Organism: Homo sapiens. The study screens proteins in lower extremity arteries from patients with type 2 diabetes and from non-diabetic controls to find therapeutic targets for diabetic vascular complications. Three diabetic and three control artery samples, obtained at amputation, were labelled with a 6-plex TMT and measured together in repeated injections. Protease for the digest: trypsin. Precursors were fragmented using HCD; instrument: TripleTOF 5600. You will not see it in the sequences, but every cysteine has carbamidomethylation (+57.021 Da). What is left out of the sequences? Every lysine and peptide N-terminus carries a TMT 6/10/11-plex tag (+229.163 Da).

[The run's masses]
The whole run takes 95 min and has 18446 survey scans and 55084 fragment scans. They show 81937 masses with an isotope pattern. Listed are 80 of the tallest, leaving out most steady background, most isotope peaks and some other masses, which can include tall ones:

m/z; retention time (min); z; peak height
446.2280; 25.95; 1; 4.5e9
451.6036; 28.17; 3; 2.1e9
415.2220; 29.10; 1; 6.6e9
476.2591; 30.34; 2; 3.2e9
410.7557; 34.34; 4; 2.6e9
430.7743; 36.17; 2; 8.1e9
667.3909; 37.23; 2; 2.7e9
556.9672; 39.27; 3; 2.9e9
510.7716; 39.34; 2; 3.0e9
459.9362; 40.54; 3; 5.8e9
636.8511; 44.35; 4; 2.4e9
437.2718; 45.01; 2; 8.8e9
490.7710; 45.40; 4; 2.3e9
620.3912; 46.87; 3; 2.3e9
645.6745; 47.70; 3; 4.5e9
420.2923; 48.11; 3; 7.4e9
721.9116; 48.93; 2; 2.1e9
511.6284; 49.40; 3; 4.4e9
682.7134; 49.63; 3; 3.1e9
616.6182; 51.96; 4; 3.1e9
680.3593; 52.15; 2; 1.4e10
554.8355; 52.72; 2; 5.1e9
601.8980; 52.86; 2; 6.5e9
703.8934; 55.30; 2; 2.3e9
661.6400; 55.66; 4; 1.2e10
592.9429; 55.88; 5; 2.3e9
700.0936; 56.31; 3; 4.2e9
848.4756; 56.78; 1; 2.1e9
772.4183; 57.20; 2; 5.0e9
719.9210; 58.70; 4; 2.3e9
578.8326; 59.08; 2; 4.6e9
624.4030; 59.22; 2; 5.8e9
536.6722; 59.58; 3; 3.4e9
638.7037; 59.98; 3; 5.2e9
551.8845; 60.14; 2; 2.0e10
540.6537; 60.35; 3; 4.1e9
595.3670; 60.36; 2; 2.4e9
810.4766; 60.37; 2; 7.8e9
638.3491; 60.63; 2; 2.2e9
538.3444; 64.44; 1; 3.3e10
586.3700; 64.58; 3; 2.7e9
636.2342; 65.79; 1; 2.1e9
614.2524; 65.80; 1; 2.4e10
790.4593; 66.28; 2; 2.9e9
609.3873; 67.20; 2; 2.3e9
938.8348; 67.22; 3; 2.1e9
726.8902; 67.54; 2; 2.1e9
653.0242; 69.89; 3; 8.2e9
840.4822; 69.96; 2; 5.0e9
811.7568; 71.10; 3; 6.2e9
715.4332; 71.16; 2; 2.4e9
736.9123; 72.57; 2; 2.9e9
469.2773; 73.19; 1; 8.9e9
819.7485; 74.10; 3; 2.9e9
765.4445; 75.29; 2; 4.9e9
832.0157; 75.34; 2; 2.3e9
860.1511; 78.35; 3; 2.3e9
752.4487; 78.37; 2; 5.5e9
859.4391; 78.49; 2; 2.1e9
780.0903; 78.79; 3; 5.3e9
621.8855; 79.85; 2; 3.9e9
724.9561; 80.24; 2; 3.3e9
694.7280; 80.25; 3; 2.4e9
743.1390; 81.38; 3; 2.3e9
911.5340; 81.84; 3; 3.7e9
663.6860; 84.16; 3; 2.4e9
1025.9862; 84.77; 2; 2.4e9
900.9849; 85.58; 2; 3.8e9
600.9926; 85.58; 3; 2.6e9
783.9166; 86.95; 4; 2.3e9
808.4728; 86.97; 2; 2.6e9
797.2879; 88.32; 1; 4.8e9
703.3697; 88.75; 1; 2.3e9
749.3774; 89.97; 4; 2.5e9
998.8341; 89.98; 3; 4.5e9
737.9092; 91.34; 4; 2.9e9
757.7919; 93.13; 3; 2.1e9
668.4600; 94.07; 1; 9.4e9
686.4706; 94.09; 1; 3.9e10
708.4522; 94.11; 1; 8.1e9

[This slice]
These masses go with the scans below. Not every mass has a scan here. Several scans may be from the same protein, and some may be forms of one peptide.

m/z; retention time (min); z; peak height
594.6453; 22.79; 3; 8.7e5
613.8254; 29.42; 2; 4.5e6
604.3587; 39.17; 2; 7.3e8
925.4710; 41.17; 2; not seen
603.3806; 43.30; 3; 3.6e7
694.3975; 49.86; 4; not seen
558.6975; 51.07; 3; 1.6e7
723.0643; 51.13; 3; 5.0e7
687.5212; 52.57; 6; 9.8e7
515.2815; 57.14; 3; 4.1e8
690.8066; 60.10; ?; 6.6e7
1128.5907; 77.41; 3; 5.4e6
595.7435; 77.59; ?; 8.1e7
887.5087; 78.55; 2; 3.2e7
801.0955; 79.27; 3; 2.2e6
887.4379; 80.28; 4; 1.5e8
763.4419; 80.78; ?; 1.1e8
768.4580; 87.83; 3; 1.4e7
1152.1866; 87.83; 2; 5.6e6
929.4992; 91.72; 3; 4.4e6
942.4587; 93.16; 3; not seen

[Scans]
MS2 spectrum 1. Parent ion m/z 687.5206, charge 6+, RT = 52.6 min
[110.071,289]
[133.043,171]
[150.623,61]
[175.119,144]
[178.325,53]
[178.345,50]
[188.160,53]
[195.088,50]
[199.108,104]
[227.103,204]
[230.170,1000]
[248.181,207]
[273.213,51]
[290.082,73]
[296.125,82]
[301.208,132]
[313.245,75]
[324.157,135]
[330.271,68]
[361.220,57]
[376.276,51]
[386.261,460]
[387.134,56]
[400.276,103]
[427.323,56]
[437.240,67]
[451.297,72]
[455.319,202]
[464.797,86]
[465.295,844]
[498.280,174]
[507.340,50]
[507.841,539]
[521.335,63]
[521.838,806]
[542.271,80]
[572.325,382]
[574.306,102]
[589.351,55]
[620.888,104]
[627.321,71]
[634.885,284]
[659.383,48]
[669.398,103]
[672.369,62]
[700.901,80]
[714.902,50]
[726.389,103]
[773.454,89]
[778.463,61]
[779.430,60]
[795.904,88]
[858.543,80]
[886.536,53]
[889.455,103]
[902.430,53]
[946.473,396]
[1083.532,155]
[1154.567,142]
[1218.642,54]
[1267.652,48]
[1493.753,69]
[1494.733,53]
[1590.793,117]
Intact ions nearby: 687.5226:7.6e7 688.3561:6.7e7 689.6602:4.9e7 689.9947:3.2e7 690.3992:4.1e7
Peptide candidates: {"AVGDKLPECEADDGCPKPPEIAHGYVEHSVR": "99%"}
Source protein: Haptoglobin (HP, P00738)
Identified fragments:
| m/z | ion |
|---|---|
| 110.07 | imm H |
| 133.04 | imm C(cam) |
| 175.12 | y1 |
| 195.09 | internal-HG |
| 199.11 | internal-PE-28 |
| 227.10 | internal-PE |
| 230.17 | tag ion |
| 273.21 | a1 |
| 290.08 | internal-EC |
| 301.21 | b1 |
| 324.16 | internal-PPE |
| 361.22 | y3 |
| 387.13 | internal-PEC |
| 400.28 | b2 |
| 427.32 | internal-PK-28 |
| 437.24 | internal-PPEI |
| 455.32 | internal-PK |
| 465.30 | b5^2 |
| 498.28 | y4 |
| 521.84 | b6^2 |
| 542.27 | y9^2 |
| 572.33 | b4 |
| 627.32 | y5 |
| 634.89 | b8^2 |
| 672.37 | internal-GCPK |
| 714.90 | b9^2 |
| 726.39 | y6 |
| 778.46 | internal-PKPPE |
| 795.90 | y14^2 |
| 889.46 | y7 |
| 946.47 | y8 |
| 1083.53 | y9 |
| 1154.57 | y10 |
| 1267.65 | y11 |
| 1493.75 | y13 |
| 1590.79 | y14 |

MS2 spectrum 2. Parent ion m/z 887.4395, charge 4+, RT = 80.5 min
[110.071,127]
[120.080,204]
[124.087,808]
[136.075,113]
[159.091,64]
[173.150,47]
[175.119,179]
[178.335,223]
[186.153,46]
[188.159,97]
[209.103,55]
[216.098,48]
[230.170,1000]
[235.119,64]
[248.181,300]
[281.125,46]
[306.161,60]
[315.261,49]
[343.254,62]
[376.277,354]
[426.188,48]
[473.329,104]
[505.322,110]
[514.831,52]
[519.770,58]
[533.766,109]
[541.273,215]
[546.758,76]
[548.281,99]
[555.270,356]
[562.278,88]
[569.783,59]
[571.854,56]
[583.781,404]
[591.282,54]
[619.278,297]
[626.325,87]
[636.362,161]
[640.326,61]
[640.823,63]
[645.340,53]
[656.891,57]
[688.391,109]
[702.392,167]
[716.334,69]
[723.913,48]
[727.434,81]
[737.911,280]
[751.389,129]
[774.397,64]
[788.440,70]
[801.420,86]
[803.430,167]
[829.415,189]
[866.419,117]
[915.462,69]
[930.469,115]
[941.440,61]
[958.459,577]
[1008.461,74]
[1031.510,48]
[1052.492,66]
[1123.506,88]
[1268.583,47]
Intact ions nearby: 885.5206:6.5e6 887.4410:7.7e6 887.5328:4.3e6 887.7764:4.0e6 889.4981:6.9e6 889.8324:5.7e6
Peptide candidates: {"LKEAQNTCAMLTTFNEIDMSNIQEMR": "90%"}
Source protein: Dihydrolipoyllysine-residue succinyltransferase component of 2-oxoglutarate dehydrogenase complex, mitochondrial (DLST, P36957)
Identified fragments:
| m/z | ion |
|---|---|
| 120.08 | imm F |
| 175.12 | y1 |
| 209.10 | y3-18^2 |
| 230.17 | tag ion |
| 306.16 | y2 |
| 315.26 | a1 |
| 343.25 | b1 |
| 514.83 | b5^2 |
| 571.85 | b6^2 |
| 702.39 | b8^2 |
| 737.91 | b9^2 |
| 803.43 | b10^2 |
| 1008.46 | y8 |

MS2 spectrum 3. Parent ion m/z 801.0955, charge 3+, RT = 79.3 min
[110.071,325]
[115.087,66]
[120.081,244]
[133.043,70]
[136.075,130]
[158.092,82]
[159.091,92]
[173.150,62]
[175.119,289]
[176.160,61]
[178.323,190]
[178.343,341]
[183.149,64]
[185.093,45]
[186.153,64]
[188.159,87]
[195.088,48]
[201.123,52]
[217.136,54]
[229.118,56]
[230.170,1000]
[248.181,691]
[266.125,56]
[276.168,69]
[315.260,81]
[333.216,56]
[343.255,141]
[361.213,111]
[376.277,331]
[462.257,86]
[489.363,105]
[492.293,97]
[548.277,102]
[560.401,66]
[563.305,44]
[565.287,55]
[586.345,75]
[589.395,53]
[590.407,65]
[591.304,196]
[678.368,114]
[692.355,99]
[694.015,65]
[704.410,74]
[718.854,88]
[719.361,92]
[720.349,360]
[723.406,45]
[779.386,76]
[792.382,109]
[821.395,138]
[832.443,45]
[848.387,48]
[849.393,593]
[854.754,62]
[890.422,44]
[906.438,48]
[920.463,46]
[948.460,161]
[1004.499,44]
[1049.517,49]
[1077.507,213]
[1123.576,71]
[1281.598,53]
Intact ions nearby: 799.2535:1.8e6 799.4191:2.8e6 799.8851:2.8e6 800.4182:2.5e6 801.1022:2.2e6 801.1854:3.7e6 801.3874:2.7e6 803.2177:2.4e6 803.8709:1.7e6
Peptide candidates: {"LNEHFLNTTDFLDTIK with a sodium ion in place of a proton (+21.982 Da); the site is not settled": "90%"}
Source protein: Isocitrate dehydrogenase [NADP], mitochondrial (IDH2, P48735)
Identified fragments:
| m/z | ion |
|---|---|
| 110.07 | imm H |
| 120.08 | imm F |
| 230.17 | tag ion |
| 315.26 | a1 |
| 343.26 | b1 |
| 376.28 | y1 |
| 489.36 | y2 |
| 586.35 | b3 |
| 590.41 | y3 |
| 591.30 | b8-17^2 |
| 718.85 | b10^2 |
| 719.36 | b10^2 iso1 |
| 723.41 | b4 |
| 792.38 | b11^2 |
| 906.44 | b13^2 |
| 948.46 | b14-17^2 |
| 1004.50 | b15-18^2 |

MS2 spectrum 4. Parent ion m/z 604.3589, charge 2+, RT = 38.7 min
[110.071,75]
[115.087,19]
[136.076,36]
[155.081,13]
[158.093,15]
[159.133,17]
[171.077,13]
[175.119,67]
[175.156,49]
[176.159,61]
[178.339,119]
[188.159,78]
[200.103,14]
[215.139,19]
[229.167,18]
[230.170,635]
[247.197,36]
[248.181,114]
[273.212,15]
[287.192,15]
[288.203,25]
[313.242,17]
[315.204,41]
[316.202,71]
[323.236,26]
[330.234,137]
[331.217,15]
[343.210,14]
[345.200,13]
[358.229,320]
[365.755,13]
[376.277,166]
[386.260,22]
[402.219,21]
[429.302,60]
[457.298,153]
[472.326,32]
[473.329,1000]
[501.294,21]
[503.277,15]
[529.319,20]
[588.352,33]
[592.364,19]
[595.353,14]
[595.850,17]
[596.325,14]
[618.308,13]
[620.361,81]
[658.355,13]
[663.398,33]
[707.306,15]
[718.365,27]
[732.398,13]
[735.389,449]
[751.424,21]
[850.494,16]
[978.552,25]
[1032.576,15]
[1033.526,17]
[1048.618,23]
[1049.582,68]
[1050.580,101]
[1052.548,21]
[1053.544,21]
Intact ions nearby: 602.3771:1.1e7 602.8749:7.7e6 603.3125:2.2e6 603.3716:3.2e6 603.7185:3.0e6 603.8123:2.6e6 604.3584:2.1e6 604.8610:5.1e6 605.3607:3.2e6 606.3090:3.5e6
Peptide candidates: {"AGVYDPK": "75%"}
Identified fragments:
| m/z | ion |
|---|---|
| 136.08 | imm Y |
| 230.17 | tag ion |
| 273.21 | a1 |
| 330.23 | a2 |
| 358.23 | b2 |
| 376.28 | y1 |
| 429.30 | a3 |
| 457.30 | b3 |
| 473.33 | y2 |
| 588.35 | y3 |
| 592.36 | a4 |
| 595.35 | precursor-18^2 |
| 595.85 | precursor-17^2 |
| 620.36 | b4 |
| 735.39 | b5 |
| 751.42 | y4 |
| 850.49 | y5 |

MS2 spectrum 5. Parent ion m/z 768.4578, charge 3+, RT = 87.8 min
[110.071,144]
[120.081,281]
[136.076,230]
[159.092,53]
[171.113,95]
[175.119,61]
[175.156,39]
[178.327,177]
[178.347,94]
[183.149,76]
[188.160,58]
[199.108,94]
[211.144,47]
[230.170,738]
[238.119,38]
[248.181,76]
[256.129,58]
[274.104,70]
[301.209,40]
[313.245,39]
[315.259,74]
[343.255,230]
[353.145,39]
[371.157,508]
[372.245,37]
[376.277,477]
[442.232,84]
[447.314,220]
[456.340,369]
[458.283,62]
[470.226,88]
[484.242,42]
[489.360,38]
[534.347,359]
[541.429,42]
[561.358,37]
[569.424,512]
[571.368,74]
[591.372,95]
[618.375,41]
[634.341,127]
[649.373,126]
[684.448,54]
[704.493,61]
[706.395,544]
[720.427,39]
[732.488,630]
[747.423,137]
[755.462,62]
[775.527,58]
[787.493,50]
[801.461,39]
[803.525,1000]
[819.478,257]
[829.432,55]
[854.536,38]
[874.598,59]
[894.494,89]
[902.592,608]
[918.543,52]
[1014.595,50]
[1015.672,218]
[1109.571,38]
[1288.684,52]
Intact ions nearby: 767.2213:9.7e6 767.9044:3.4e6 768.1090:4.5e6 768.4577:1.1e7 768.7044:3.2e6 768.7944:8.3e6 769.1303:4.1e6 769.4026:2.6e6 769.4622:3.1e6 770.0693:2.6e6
Peptide candidates: {"LLIYAVLPTGDVIGDSAK": "99%"}
Source protein: Alpha-2-macroglobulin (A2M, P01023)
Identified fragments:
| m/z | ion |
|---|---|
| 136.08 | imm Y |
| 171.11 | internal-AV |
| 183.15 | internal-LP-28 |
| 199.11 | internal-PT |
| 211.14 | internal-LP |
| 230.17 | tag ion |
| 238.12 | internal-PTG-18 |
| 256.13 | internal-PTG |
| 274.10 | internal-TGD |
| 315.26 | a1 |
| 343.26 | b1 |
| 371.16 | internal-PTGD |
| 376.28 | y1 |
| 447.31 | y2 |
| 456.34 | b2 |
| 470.23 | internal-PTGDV |
| 534.35 | y3 |
| 541.43 | a3 |
| 569.42 | b3 |
| 649.37 | y4 |
| 704.49 | a4 |
| 706.40 | y5 |
| 732.49 | b4 |
| 775.53 | a5 |
| 801.46 | y6-18 |
| 803.53 | b5 |
| 819.48 | y6 |
| 874.60 | a6 |
| 902.59 | b6 |
| 918.54 | y7 |
| 1015.67 | b7 |

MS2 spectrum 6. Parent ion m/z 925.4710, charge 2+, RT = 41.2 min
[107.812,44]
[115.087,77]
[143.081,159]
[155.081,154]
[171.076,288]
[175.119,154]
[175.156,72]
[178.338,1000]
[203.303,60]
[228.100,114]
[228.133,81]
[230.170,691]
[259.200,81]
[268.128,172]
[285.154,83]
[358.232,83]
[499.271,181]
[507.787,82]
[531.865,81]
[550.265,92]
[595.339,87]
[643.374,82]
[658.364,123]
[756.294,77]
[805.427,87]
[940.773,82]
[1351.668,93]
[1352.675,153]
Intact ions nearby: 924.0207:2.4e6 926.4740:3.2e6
Peptide candidates: unidentified

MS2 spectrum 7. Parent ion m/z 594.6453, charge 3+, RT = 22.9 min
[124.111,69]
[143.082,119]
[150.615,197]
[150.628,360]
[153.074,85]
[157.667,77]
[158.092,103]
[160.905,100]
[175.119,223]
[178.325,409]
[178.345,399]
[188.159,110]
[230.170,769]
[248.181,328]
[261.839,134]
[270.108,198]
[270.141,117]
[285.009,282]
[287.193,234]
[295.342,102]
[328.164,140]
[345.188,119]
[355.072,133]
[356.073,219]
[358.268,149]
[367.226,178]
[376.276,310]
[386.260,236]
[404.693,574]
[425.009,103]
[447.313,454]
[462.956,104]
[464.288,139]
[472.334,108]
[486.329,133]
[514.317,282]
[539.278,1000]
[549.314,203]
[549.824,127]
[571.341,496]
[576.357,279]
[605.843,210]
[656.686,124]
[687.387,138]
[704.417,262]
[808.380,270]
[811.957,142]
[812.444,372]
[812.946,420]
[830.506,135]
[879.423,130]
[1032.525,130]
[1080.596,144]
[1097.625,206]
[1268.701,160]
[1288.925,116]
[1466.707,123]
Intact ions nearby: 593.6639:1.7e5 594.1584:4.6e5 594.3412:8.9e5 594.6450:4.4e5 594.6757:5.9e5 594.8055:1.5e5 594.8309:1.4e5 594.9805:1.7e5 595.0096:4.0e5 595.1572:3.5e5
Peptide candidates: {"HGDPGDAAQQEAK": "99%"}
Source protein: Programmed cell death protein 5 (PDCD5, O14737)
Identified fragments:
| m/z | ion |
|---|---|
| 230.17 | tag ion |
| 270.11 | internal-GDP |
| 270.14 | b3^2 |
| 328.16 | internal-AQQ |
| 358.27 | y1-18 |
| 367.23 | b1 |
| 376.28 | y1 |
| 404.69 | b6^2 |
| 447.31 | y2 |
| 539.28 | b3 |
| 576.36 | y3 |
| 687.39 | y4-17 |
| 704.42 | y4 |
| 808.38 | b6 |
| 879.42 | b7 |

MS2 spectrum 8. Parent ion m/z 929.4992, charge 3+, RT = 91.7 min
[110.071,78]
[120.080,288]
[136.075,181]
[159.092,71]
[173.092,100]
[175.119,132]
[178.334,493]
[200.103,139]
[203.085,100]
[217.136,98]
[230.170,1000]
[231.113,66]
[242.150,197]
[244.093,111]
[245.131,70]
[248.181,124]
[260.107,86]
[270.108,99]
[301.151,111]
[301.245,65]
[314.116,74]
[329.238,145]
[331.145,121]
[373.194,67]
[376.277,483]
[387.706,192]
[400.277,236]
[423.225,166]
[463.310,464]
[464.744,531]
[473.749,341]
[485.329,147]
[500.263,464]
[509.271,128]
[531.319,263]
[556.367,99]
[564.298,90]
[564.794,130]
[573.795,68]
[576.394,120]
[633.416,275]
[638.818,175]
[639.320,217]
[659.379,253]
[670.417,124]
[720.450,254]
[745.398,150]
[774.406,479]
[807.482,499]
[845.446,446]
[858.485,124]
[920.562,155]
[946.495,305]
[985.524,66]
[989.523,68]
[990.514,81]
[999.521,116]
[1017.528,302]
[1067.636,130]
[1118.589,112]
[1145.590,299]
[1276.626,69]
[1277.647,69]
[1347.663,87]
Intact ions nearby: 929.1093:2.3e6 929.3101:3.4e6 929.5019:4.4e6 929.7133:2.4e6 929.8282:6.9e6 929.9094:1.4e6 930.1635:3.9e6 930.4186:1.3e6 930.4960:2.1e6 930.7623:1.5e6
Peptide candidates: {"VAMQDATAQMAMLQFISSGLSK": "90%"}
Source protein: Aconitate hydratase, mitochondrial (ACO2, Q99798)
Identified fragments:
| m/z | ion |
|---|---|
| 120.08 | imm F |
| 173.09 | internal-AT |
| 200.10 | internal-AQ |
| 203.09 | internal-AM |
| 217.14 | internal-ML-28 |
| 230.17 | tag ion |
| 242.15 | internal-LQ |
| 244.09 | internal-QD |
| 245.13 | internal-ML |
| 260.11 | internal-MQ |
| 301.15 | internal-TAQ |
| 301.25 | a1 |
| 329.24 | b1 |
| 331.15 | internal-AMQ |
| 373.19 | internal-MLQ |
| 376.28 | y1 |
| 400.28 | b2 |
| 463.31 | y2 |
| 531.32 | b3 |
| 576.39 | y3 |
| 633.42 | y4 |
| 659.38 | b4 |
| 720.45 | y5 |
| 774.41 | b5 |
| 807.48 | y6 |
| 845.45 | b6 |
| 920.56 | y7 |
| 946.50 | b7 |
| 999.52 | b8-18 |
| 1017.53 | b8 |
| 1067.64 | y8 |
| 1145.59 | b9 |
| 1276.63 | b10 |
| 1347.66 | b11 |

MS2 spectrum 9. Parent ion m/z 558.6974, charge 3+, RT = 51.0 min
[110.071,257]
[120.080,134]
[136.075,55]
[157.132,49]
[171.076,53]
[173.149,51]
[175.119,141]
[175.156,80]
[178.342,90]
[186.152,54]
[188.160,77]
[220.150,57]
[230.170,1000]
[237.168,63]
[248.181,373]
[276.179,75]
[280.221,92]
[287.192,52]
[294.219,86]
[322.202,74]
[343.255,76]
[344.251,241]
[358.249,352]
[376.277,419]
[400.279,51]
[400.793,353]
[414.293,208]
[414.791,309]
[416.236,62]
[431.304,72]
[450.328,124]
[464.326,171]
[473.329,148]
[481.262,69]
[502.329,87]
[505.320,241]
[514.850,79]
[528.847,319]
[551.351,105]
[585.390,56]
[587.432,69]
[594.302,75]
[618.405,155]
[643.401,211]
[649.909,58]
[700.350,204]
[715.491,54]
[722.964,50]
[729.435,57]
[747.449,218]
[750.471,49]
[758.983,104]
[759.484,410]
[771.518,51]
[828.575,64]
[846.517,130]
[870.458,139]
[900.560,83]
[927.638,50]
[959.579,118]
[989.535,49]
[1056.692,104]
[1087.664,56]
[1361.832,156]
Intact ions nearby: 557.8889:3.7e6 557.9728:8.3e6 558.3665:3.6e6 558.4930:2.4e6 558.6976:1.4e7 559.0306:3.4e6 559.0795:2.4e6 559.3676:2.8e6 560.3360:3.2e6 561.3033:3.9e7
Peptide candidates: {"KQLVEIEK": "99%"}
Source protein: Haptoglobin (HP, P00738) (or a close relative)
Identified fragments:
| m/z | ion |
|---|---|
| 230.17 | tag ion |
| 294.22 | b1^2 |
| 358.25 | b2^2 |
| 376.28 | y1 |
| 414.79 | b3^2 |
| 464.33 | b4^2 |
| 505.32 | y2 |
| 528.85 | b5^2 |
| 585.39 | b6^2 |
| 587.43 | b1 |
| 618.41 | y3 |
| 649.91 | b7^2 |
| 715.49 | b2 |
| 729.44 | y4-18 |
| 747.45 | y4 |
| 828.58 | b3 |
| 846.52 | y5 |
| 927.64 | b4 |
| 1056.69 | b5 |
| 1087.66 | y7 |

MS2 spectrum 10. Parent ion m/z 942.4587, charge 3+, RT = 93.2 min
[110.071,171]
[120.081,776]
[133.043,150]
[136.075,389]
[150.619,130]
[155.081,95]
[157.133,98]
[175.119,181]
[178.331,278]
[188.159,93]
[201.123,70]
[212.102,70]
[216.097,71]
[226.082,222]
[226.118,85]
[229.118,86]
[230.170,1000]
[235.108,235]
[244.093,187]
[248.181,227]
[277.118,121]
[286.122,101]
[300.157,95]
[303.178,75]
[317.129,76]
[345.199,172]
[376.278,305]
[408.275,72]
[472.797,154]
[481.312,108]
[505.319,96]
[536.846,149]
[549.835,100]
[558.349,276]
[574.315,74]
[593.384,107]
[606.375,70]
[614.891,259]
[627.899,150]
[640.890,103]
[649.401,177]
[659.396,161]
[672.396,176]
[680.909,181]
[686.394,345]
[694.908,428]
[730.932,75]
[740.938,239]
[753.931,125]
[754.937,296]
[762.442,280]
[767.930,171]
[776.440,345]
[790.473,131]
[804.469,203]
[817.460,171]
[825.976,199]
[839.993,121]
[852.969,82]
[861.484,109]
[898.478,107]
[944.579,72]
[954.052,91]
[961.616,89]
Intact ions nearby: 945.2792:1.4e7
Peptide candidates: unknown

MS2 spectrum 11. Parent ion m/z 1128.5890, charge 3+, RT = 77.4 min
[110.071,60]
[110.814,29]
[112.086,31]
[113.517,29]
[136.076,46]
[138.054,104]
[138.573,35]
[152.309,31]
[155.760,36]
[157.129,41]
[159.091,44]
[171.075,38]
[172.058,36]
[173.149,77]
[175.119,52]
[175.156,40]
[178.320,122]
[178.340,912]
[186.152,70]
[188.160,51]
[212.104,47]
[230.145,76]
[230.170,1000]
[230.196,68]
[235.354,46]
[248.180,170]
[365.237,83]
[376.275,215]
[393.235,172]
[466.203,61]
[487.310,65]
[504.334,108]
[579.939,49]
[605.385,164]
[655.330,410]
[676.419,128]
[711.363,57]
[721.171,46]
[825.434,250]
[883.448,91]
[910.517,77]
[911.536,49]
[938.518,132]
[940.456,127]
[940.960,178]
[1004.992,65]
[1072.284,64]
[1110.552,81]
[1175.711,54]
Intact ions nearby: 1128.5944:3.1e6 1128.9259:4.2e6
Peptide candidates: {"YFDLGLPN(+0.98)RDQTDDQVTIDSALATQK": "55%", "YFDLGLPNRDQTDDQVTIDSALATQK as its M+1 isotope": "30%"}
The 1 Da shift has two readings: isotope or deamidation.
Source protein: Isocitrate dehydrogenase [NADP], mitochondrial (IDH2, P48735), if the peptide is right
Identified fragments for the first candidate:
| m/z | ion |
|---|---|
| 112.09 | imm R-17 |
| 136.08 | imm Y |
| 230.17 | tag ion |
| 365.24 | a1 |
| 376.28 | y1 |
| 393.24 | b1 |
| 487.31 | y2-17 |
| 504.33 | y2 |
| 605.39 | y3 |
| 655.33 | b3 |
| 676.42 | y4 |
| 711.36 | b10^2 |
| 825.43 | b5 |
| 883.45 | b13^2 |
| 938.52 | b6 |
| 940.96 | b14^2 |
| 1004.99 | b15^2 |

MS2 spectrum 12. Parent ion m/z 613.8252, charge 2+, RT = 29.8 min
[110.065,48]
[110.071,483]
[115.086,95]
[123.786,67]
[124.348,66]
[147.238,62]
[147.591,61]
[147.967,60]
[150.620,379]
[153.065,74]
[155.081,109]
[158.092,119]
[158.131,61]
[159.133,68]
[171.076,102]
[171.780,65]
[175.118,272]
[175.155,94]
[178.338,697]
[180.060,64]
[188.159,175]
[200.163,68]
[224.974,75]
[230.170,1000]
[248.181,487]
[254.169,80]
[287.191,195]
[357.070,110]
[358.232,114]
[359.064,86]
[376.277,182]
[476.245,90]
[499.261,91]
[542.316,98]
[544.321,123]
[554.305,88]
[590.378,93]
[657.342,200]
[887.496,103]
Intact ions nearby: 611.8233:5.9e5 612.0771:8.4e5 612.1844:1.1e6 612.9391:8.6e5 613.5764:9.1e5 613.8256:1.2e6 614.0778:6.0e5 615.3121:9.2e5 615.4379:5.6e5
Peptide candidates: no peptide assigned

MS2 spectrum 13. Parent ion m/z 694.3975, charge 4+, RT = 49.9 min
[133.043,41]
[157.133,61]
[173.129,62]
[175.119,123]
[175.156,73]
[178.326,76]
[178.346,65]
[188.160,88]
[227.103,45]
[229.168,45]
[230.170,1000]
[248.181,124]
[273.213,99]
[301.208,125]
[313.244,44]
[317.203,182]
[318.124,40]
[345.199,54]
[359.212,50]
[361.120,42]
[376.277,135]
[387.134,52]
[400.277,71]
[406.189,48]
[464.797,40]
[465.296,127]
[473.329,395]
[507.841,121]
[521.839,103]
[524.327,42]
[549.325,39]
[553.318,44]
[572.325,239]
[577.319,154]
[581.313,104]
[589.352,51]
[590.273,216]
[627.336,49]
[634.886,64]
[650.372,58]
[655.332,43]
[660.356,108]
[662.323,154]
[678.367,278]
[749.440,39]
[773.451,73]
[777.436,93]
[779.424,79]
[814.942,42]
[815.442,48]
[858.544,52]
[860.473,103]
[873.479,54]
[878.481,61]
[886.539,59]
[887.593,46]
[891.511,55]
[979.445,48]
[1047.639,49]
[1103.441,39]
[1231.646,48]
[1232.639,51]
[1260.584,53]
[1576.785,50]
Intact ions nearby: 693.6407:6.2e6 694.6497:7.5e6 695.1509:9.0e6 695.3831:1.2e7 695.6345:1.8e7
Peptide candidates: {"AVGDKLPECEAVCGKPK": "99%"}
Source protein: Haptoglobin (HP, P00738) (or a close relative)
Identified fragments:
| m/z | ion |
|---|---|
| 133.04 | imm C(cam) |
| 230.17 | tag ion |
| 273.21 | a1 |
| 301.21 | b1 |
| 361.12 | internal-CEA |
| 376.28 | y1 |
| 387.13 | internal-PEC |
| 400.28 | b2 |
| 465.30 | b5^2 |
| 473.33 | y2 |
| 521.84 | b6^2 |
| 524.33 | y5^2 |
| 572.33 | b4 |
| 634.89 | b8^2 |
| 779.42 | b10^2 |
| 814.94 | b11^2 |
| 815.44 | b11^2 iso1 |
| 1047.64 | y5 |

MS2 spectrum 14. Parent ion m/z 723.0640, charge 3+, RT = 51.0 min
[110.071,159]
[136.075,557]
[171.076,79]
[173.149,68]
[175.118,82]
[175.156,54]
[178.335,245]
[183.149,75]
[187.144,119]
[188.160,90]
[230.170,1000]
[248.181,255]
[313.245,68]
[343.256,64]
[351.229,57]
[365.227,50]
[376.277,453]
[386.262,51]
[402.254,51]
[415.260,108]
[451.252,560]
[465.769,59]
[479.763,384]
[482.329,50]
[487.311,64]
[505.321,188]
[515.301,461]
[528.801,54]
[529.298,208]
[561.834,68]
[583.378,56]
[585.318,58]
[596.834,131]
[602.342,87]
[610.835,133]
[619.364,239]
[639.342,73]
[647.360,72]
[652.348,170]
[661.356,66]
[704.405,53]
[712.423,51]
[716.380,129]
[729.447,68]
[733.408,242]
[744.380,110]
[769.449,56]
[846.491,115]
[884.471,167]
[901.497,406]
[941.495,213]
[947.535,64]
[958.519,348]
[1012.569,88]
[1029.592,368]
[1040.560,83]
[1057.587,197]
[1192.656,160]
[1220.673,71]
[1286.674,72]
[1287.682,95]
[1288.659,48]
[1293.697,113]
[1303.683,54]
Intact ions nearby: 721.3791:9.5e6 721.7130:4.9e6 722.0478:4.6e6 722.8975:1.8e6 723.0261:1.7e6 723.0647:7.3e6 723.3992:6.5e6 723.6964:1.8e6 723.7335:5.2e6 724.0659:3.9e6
Peptide candidates: {"LRTEGDGVYTLNNEK": "99%"}
Source protein: Haptoglobin (HP, P00738)
Identified fragments:
| m/z | ion |
|---|---|
| 136.08 | imm Y |
| 230.17 | tag ion |
| 343.26 | b1 |
| 365.23 | b4^2 |
| 376.28 | y1 |
| 451.25 | b6^2 |
| 479.76 | b7^2 |
| 482.33 | b2-17 |
| 487.31 | y2-18 |
| 505.32 | y2 |
| 529.30 | b8^2 |
| 583.38 | b3-17 |
| 602.34 | y3-17 |
| 610.84 | b9^2 |
| 619.36 | y3 |
| 652.35 | b10-18^2 |
| 661.36 | b10^2 |
| 712.42 | b4-17 |
| 716.38 | y4-17 |
| 729.45 | b4 |
| 733.41 | y4 |
| 769.45 | b5-17 |
| 846.49 | y5 |
| 884.47 | b6-17 |
| 901.50 | b6 |
| 941.50 | b7-17 |
| 947.54 | y6 |
| 958.52 | b7 |
| 1029.59 | a8 |
| 1040.56 | b8-17 |
| 1057.59 | b8 |
| 1192.66 | y8-17 |
| 1303.68 | b10-18 |

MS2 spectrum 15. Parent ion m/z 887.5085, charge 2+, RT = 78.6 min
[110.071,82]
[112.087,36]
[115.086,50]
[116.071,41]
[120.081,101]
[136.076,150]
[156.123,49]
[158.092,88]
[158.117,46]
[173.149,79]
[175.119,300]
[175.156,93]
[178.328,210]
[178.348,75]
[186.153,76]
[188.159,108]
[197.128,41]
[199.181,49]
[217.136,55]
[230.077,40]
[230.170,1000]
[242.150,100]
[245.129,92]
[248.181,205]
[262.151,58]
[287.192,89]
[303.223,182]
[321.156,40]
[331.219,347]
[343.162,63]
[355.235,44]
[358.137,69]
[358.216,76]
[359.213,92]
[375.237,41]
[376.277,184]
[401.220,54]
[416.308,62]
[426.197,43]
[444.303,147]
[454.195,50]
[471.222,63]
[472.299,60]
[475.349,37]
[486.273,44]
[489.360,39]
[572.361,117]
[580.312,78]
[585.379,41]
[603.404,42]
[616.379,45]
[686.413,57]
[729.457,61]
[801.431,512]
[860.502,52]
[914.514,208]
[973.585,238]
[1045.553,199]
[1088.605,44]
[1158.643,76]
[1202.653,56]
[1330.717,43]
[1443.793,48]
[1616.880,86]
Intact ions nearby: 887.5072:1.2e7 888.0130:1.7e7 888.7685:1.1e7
Peptide candidates: {"TIQNDIMLLQLSR": "99%"}
Source protein: Cathepsin G (CTSG, P08311)
Identified fragments:
| m/z | ion |
|---|---|
| 112.09 | imm R-17 |
| 158.09 | y1-17 |
| 175.12 | y1 |
| 230.08 | internal-ND |
| 230.17 | tag ion |
| 242.15 | internal-IQ |
| 262.15 | y2 |
| 303.22 | a1 |
| 331.22 | b1 |
| 343.16 | internal-NDI |
| 355.24 | internal-LLQ |
| 358.14 | internal-QND |
| 358.22 | internal-IML |
| 375.24 | y3 |
| 416.31 | a2 |
| 444.30 | b2 |
| 471.22 | internal-IQND |
| 486.27 | y4-17 |
| 572.36 | b3 |
| 616.38 | y5 |
| 729.46 | y6 |
| 801.43 | b5 |
| 860.50 | y7 |
| 914.51 | b6 |
| 973.59 | y8 |
| 1045.55 | b7 |
| 1088.61 | y9 |
| 1158.64 | b8 |
| 1202.65 | y10 |
| 1330.72 | y11 |
| 1443.79 | y12 |

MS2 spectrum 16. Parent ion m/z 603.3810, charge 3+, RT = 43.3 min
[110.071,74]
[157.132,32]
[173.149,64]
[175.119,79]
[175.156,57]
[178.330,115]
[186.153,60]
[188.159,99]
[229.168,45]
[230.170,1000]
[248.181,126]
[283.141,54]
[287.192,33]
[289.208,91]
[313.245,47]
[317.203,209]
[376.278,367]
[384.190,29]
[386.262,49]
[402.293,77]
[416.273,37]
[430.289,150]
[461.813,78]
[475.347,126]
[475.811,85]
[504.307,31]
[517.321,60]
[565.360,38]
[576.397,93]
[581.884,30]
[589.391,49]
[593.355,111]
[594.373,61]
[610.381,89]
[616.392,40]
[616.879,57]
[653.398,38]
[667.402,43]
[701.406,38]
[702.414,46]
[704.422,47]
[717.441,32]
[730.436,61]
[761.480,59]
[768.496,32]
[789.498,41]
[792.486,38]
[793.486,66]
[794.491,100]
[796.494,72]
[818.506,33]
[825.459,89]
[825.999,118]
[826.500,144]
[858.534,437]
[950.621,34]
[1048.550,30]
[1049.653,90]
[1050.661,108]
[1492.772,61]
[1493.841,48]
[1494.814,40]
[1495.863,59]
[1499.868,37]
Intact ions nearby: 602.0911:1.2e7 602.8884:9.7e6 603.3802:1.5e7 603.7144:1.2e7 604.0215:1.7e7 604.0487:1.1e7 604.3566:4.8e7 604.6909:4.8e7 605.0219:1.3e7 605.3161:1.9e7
Peptide candidates: {"SIYKPGQTVK": "99%"}
Source protein: Alpha-2-macroglobulin (A2M, P01023)
Identified fragments:
| m/z | ion |
|---|---|
| 230.17 | tag ion |
| 283.14 | internal-PGQ |
| 289.21 | a1 |
| 317.20 | b1 |
| 376.28 | y1 |
| 384.19 | internal-PGQT |
| 402.29 | a2 |
| 430.29 | b2 |
| 475.35 | y2 |
| 475.81 | b4^2 |
| 565.36 | a3 |
| 576.40 | y3 |
| 593.36 | b3 |
| 616.88 | b7^2 |
| 667.40 | b8^2 |
| 761.48 | y5 |
| 858.53 | y6 |
| 950.62 | b4 |

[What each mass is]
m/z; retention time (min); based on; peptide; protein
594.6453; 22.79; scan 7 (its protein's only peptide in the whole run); HGDPGDAAQQEAK; PDCD5 (rests on one peptide)
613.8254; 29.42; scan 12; no label; -
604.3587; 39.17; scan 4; AGVYDPK (uncertain); -
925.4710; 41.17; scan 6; no label; -
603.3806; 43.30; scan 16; SIYKPGQTVK; A2M
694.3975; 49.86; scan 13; AVGDKLPECEAVCGKPK; HP (or a close relative)
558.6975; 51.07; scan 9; KQLVEIEK; HP (or a close relative)
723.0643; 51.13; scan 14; LRTEGDGVYTLNNEK; HP
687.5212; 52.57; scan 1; AVGDKLPECEADDGCPKPPEIAHGYVEHSVR; HP
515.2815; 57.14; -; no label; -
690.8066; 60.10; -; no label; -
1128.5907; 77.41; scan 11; YFDLGLPN(+0.98)RDQTDDQVTIDSALATQK (uncertain); IDH2, if the peptide is right
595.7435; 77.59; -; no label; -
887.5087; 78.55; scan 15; TIQNDIMLLQLSR; CTSG
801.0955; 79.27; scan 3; LNEHFLNTTDFLDTIK, carrying a sodium ion in place of a proton (+21.982 Da) at an undetermined site; IDH2
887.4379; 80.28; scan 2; LKEAQNTCAMLTTFNEIDMSNIQEMR; DLST
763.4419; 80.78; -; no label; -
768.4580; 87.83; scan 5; LLIYAVLPTGDVIGDSAK; A2M
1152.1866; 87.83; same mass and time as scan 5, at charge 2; LLIYAVLPTGDVIGDSAK; A2M
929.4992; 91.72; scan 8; VAMQDATAQMAMLQFISSGLSK; ACO2
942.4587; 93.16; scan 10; no label; -

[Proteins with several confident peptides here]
- Scans 1, 9, 13 and 14: 4 peptides of Haptoglobin (HP, P00738). These scans cover residues 78-108, 117-131, 137-153 and 228-235 of its 406 residues. 2 of the peptides could also come from a close relative.
- Scans 5 and 16: 2 peptides of Alpha-2-macroglobulin (A2M, P01023). These scans cover residues 136-145 and 540-557 of its 1474 residues.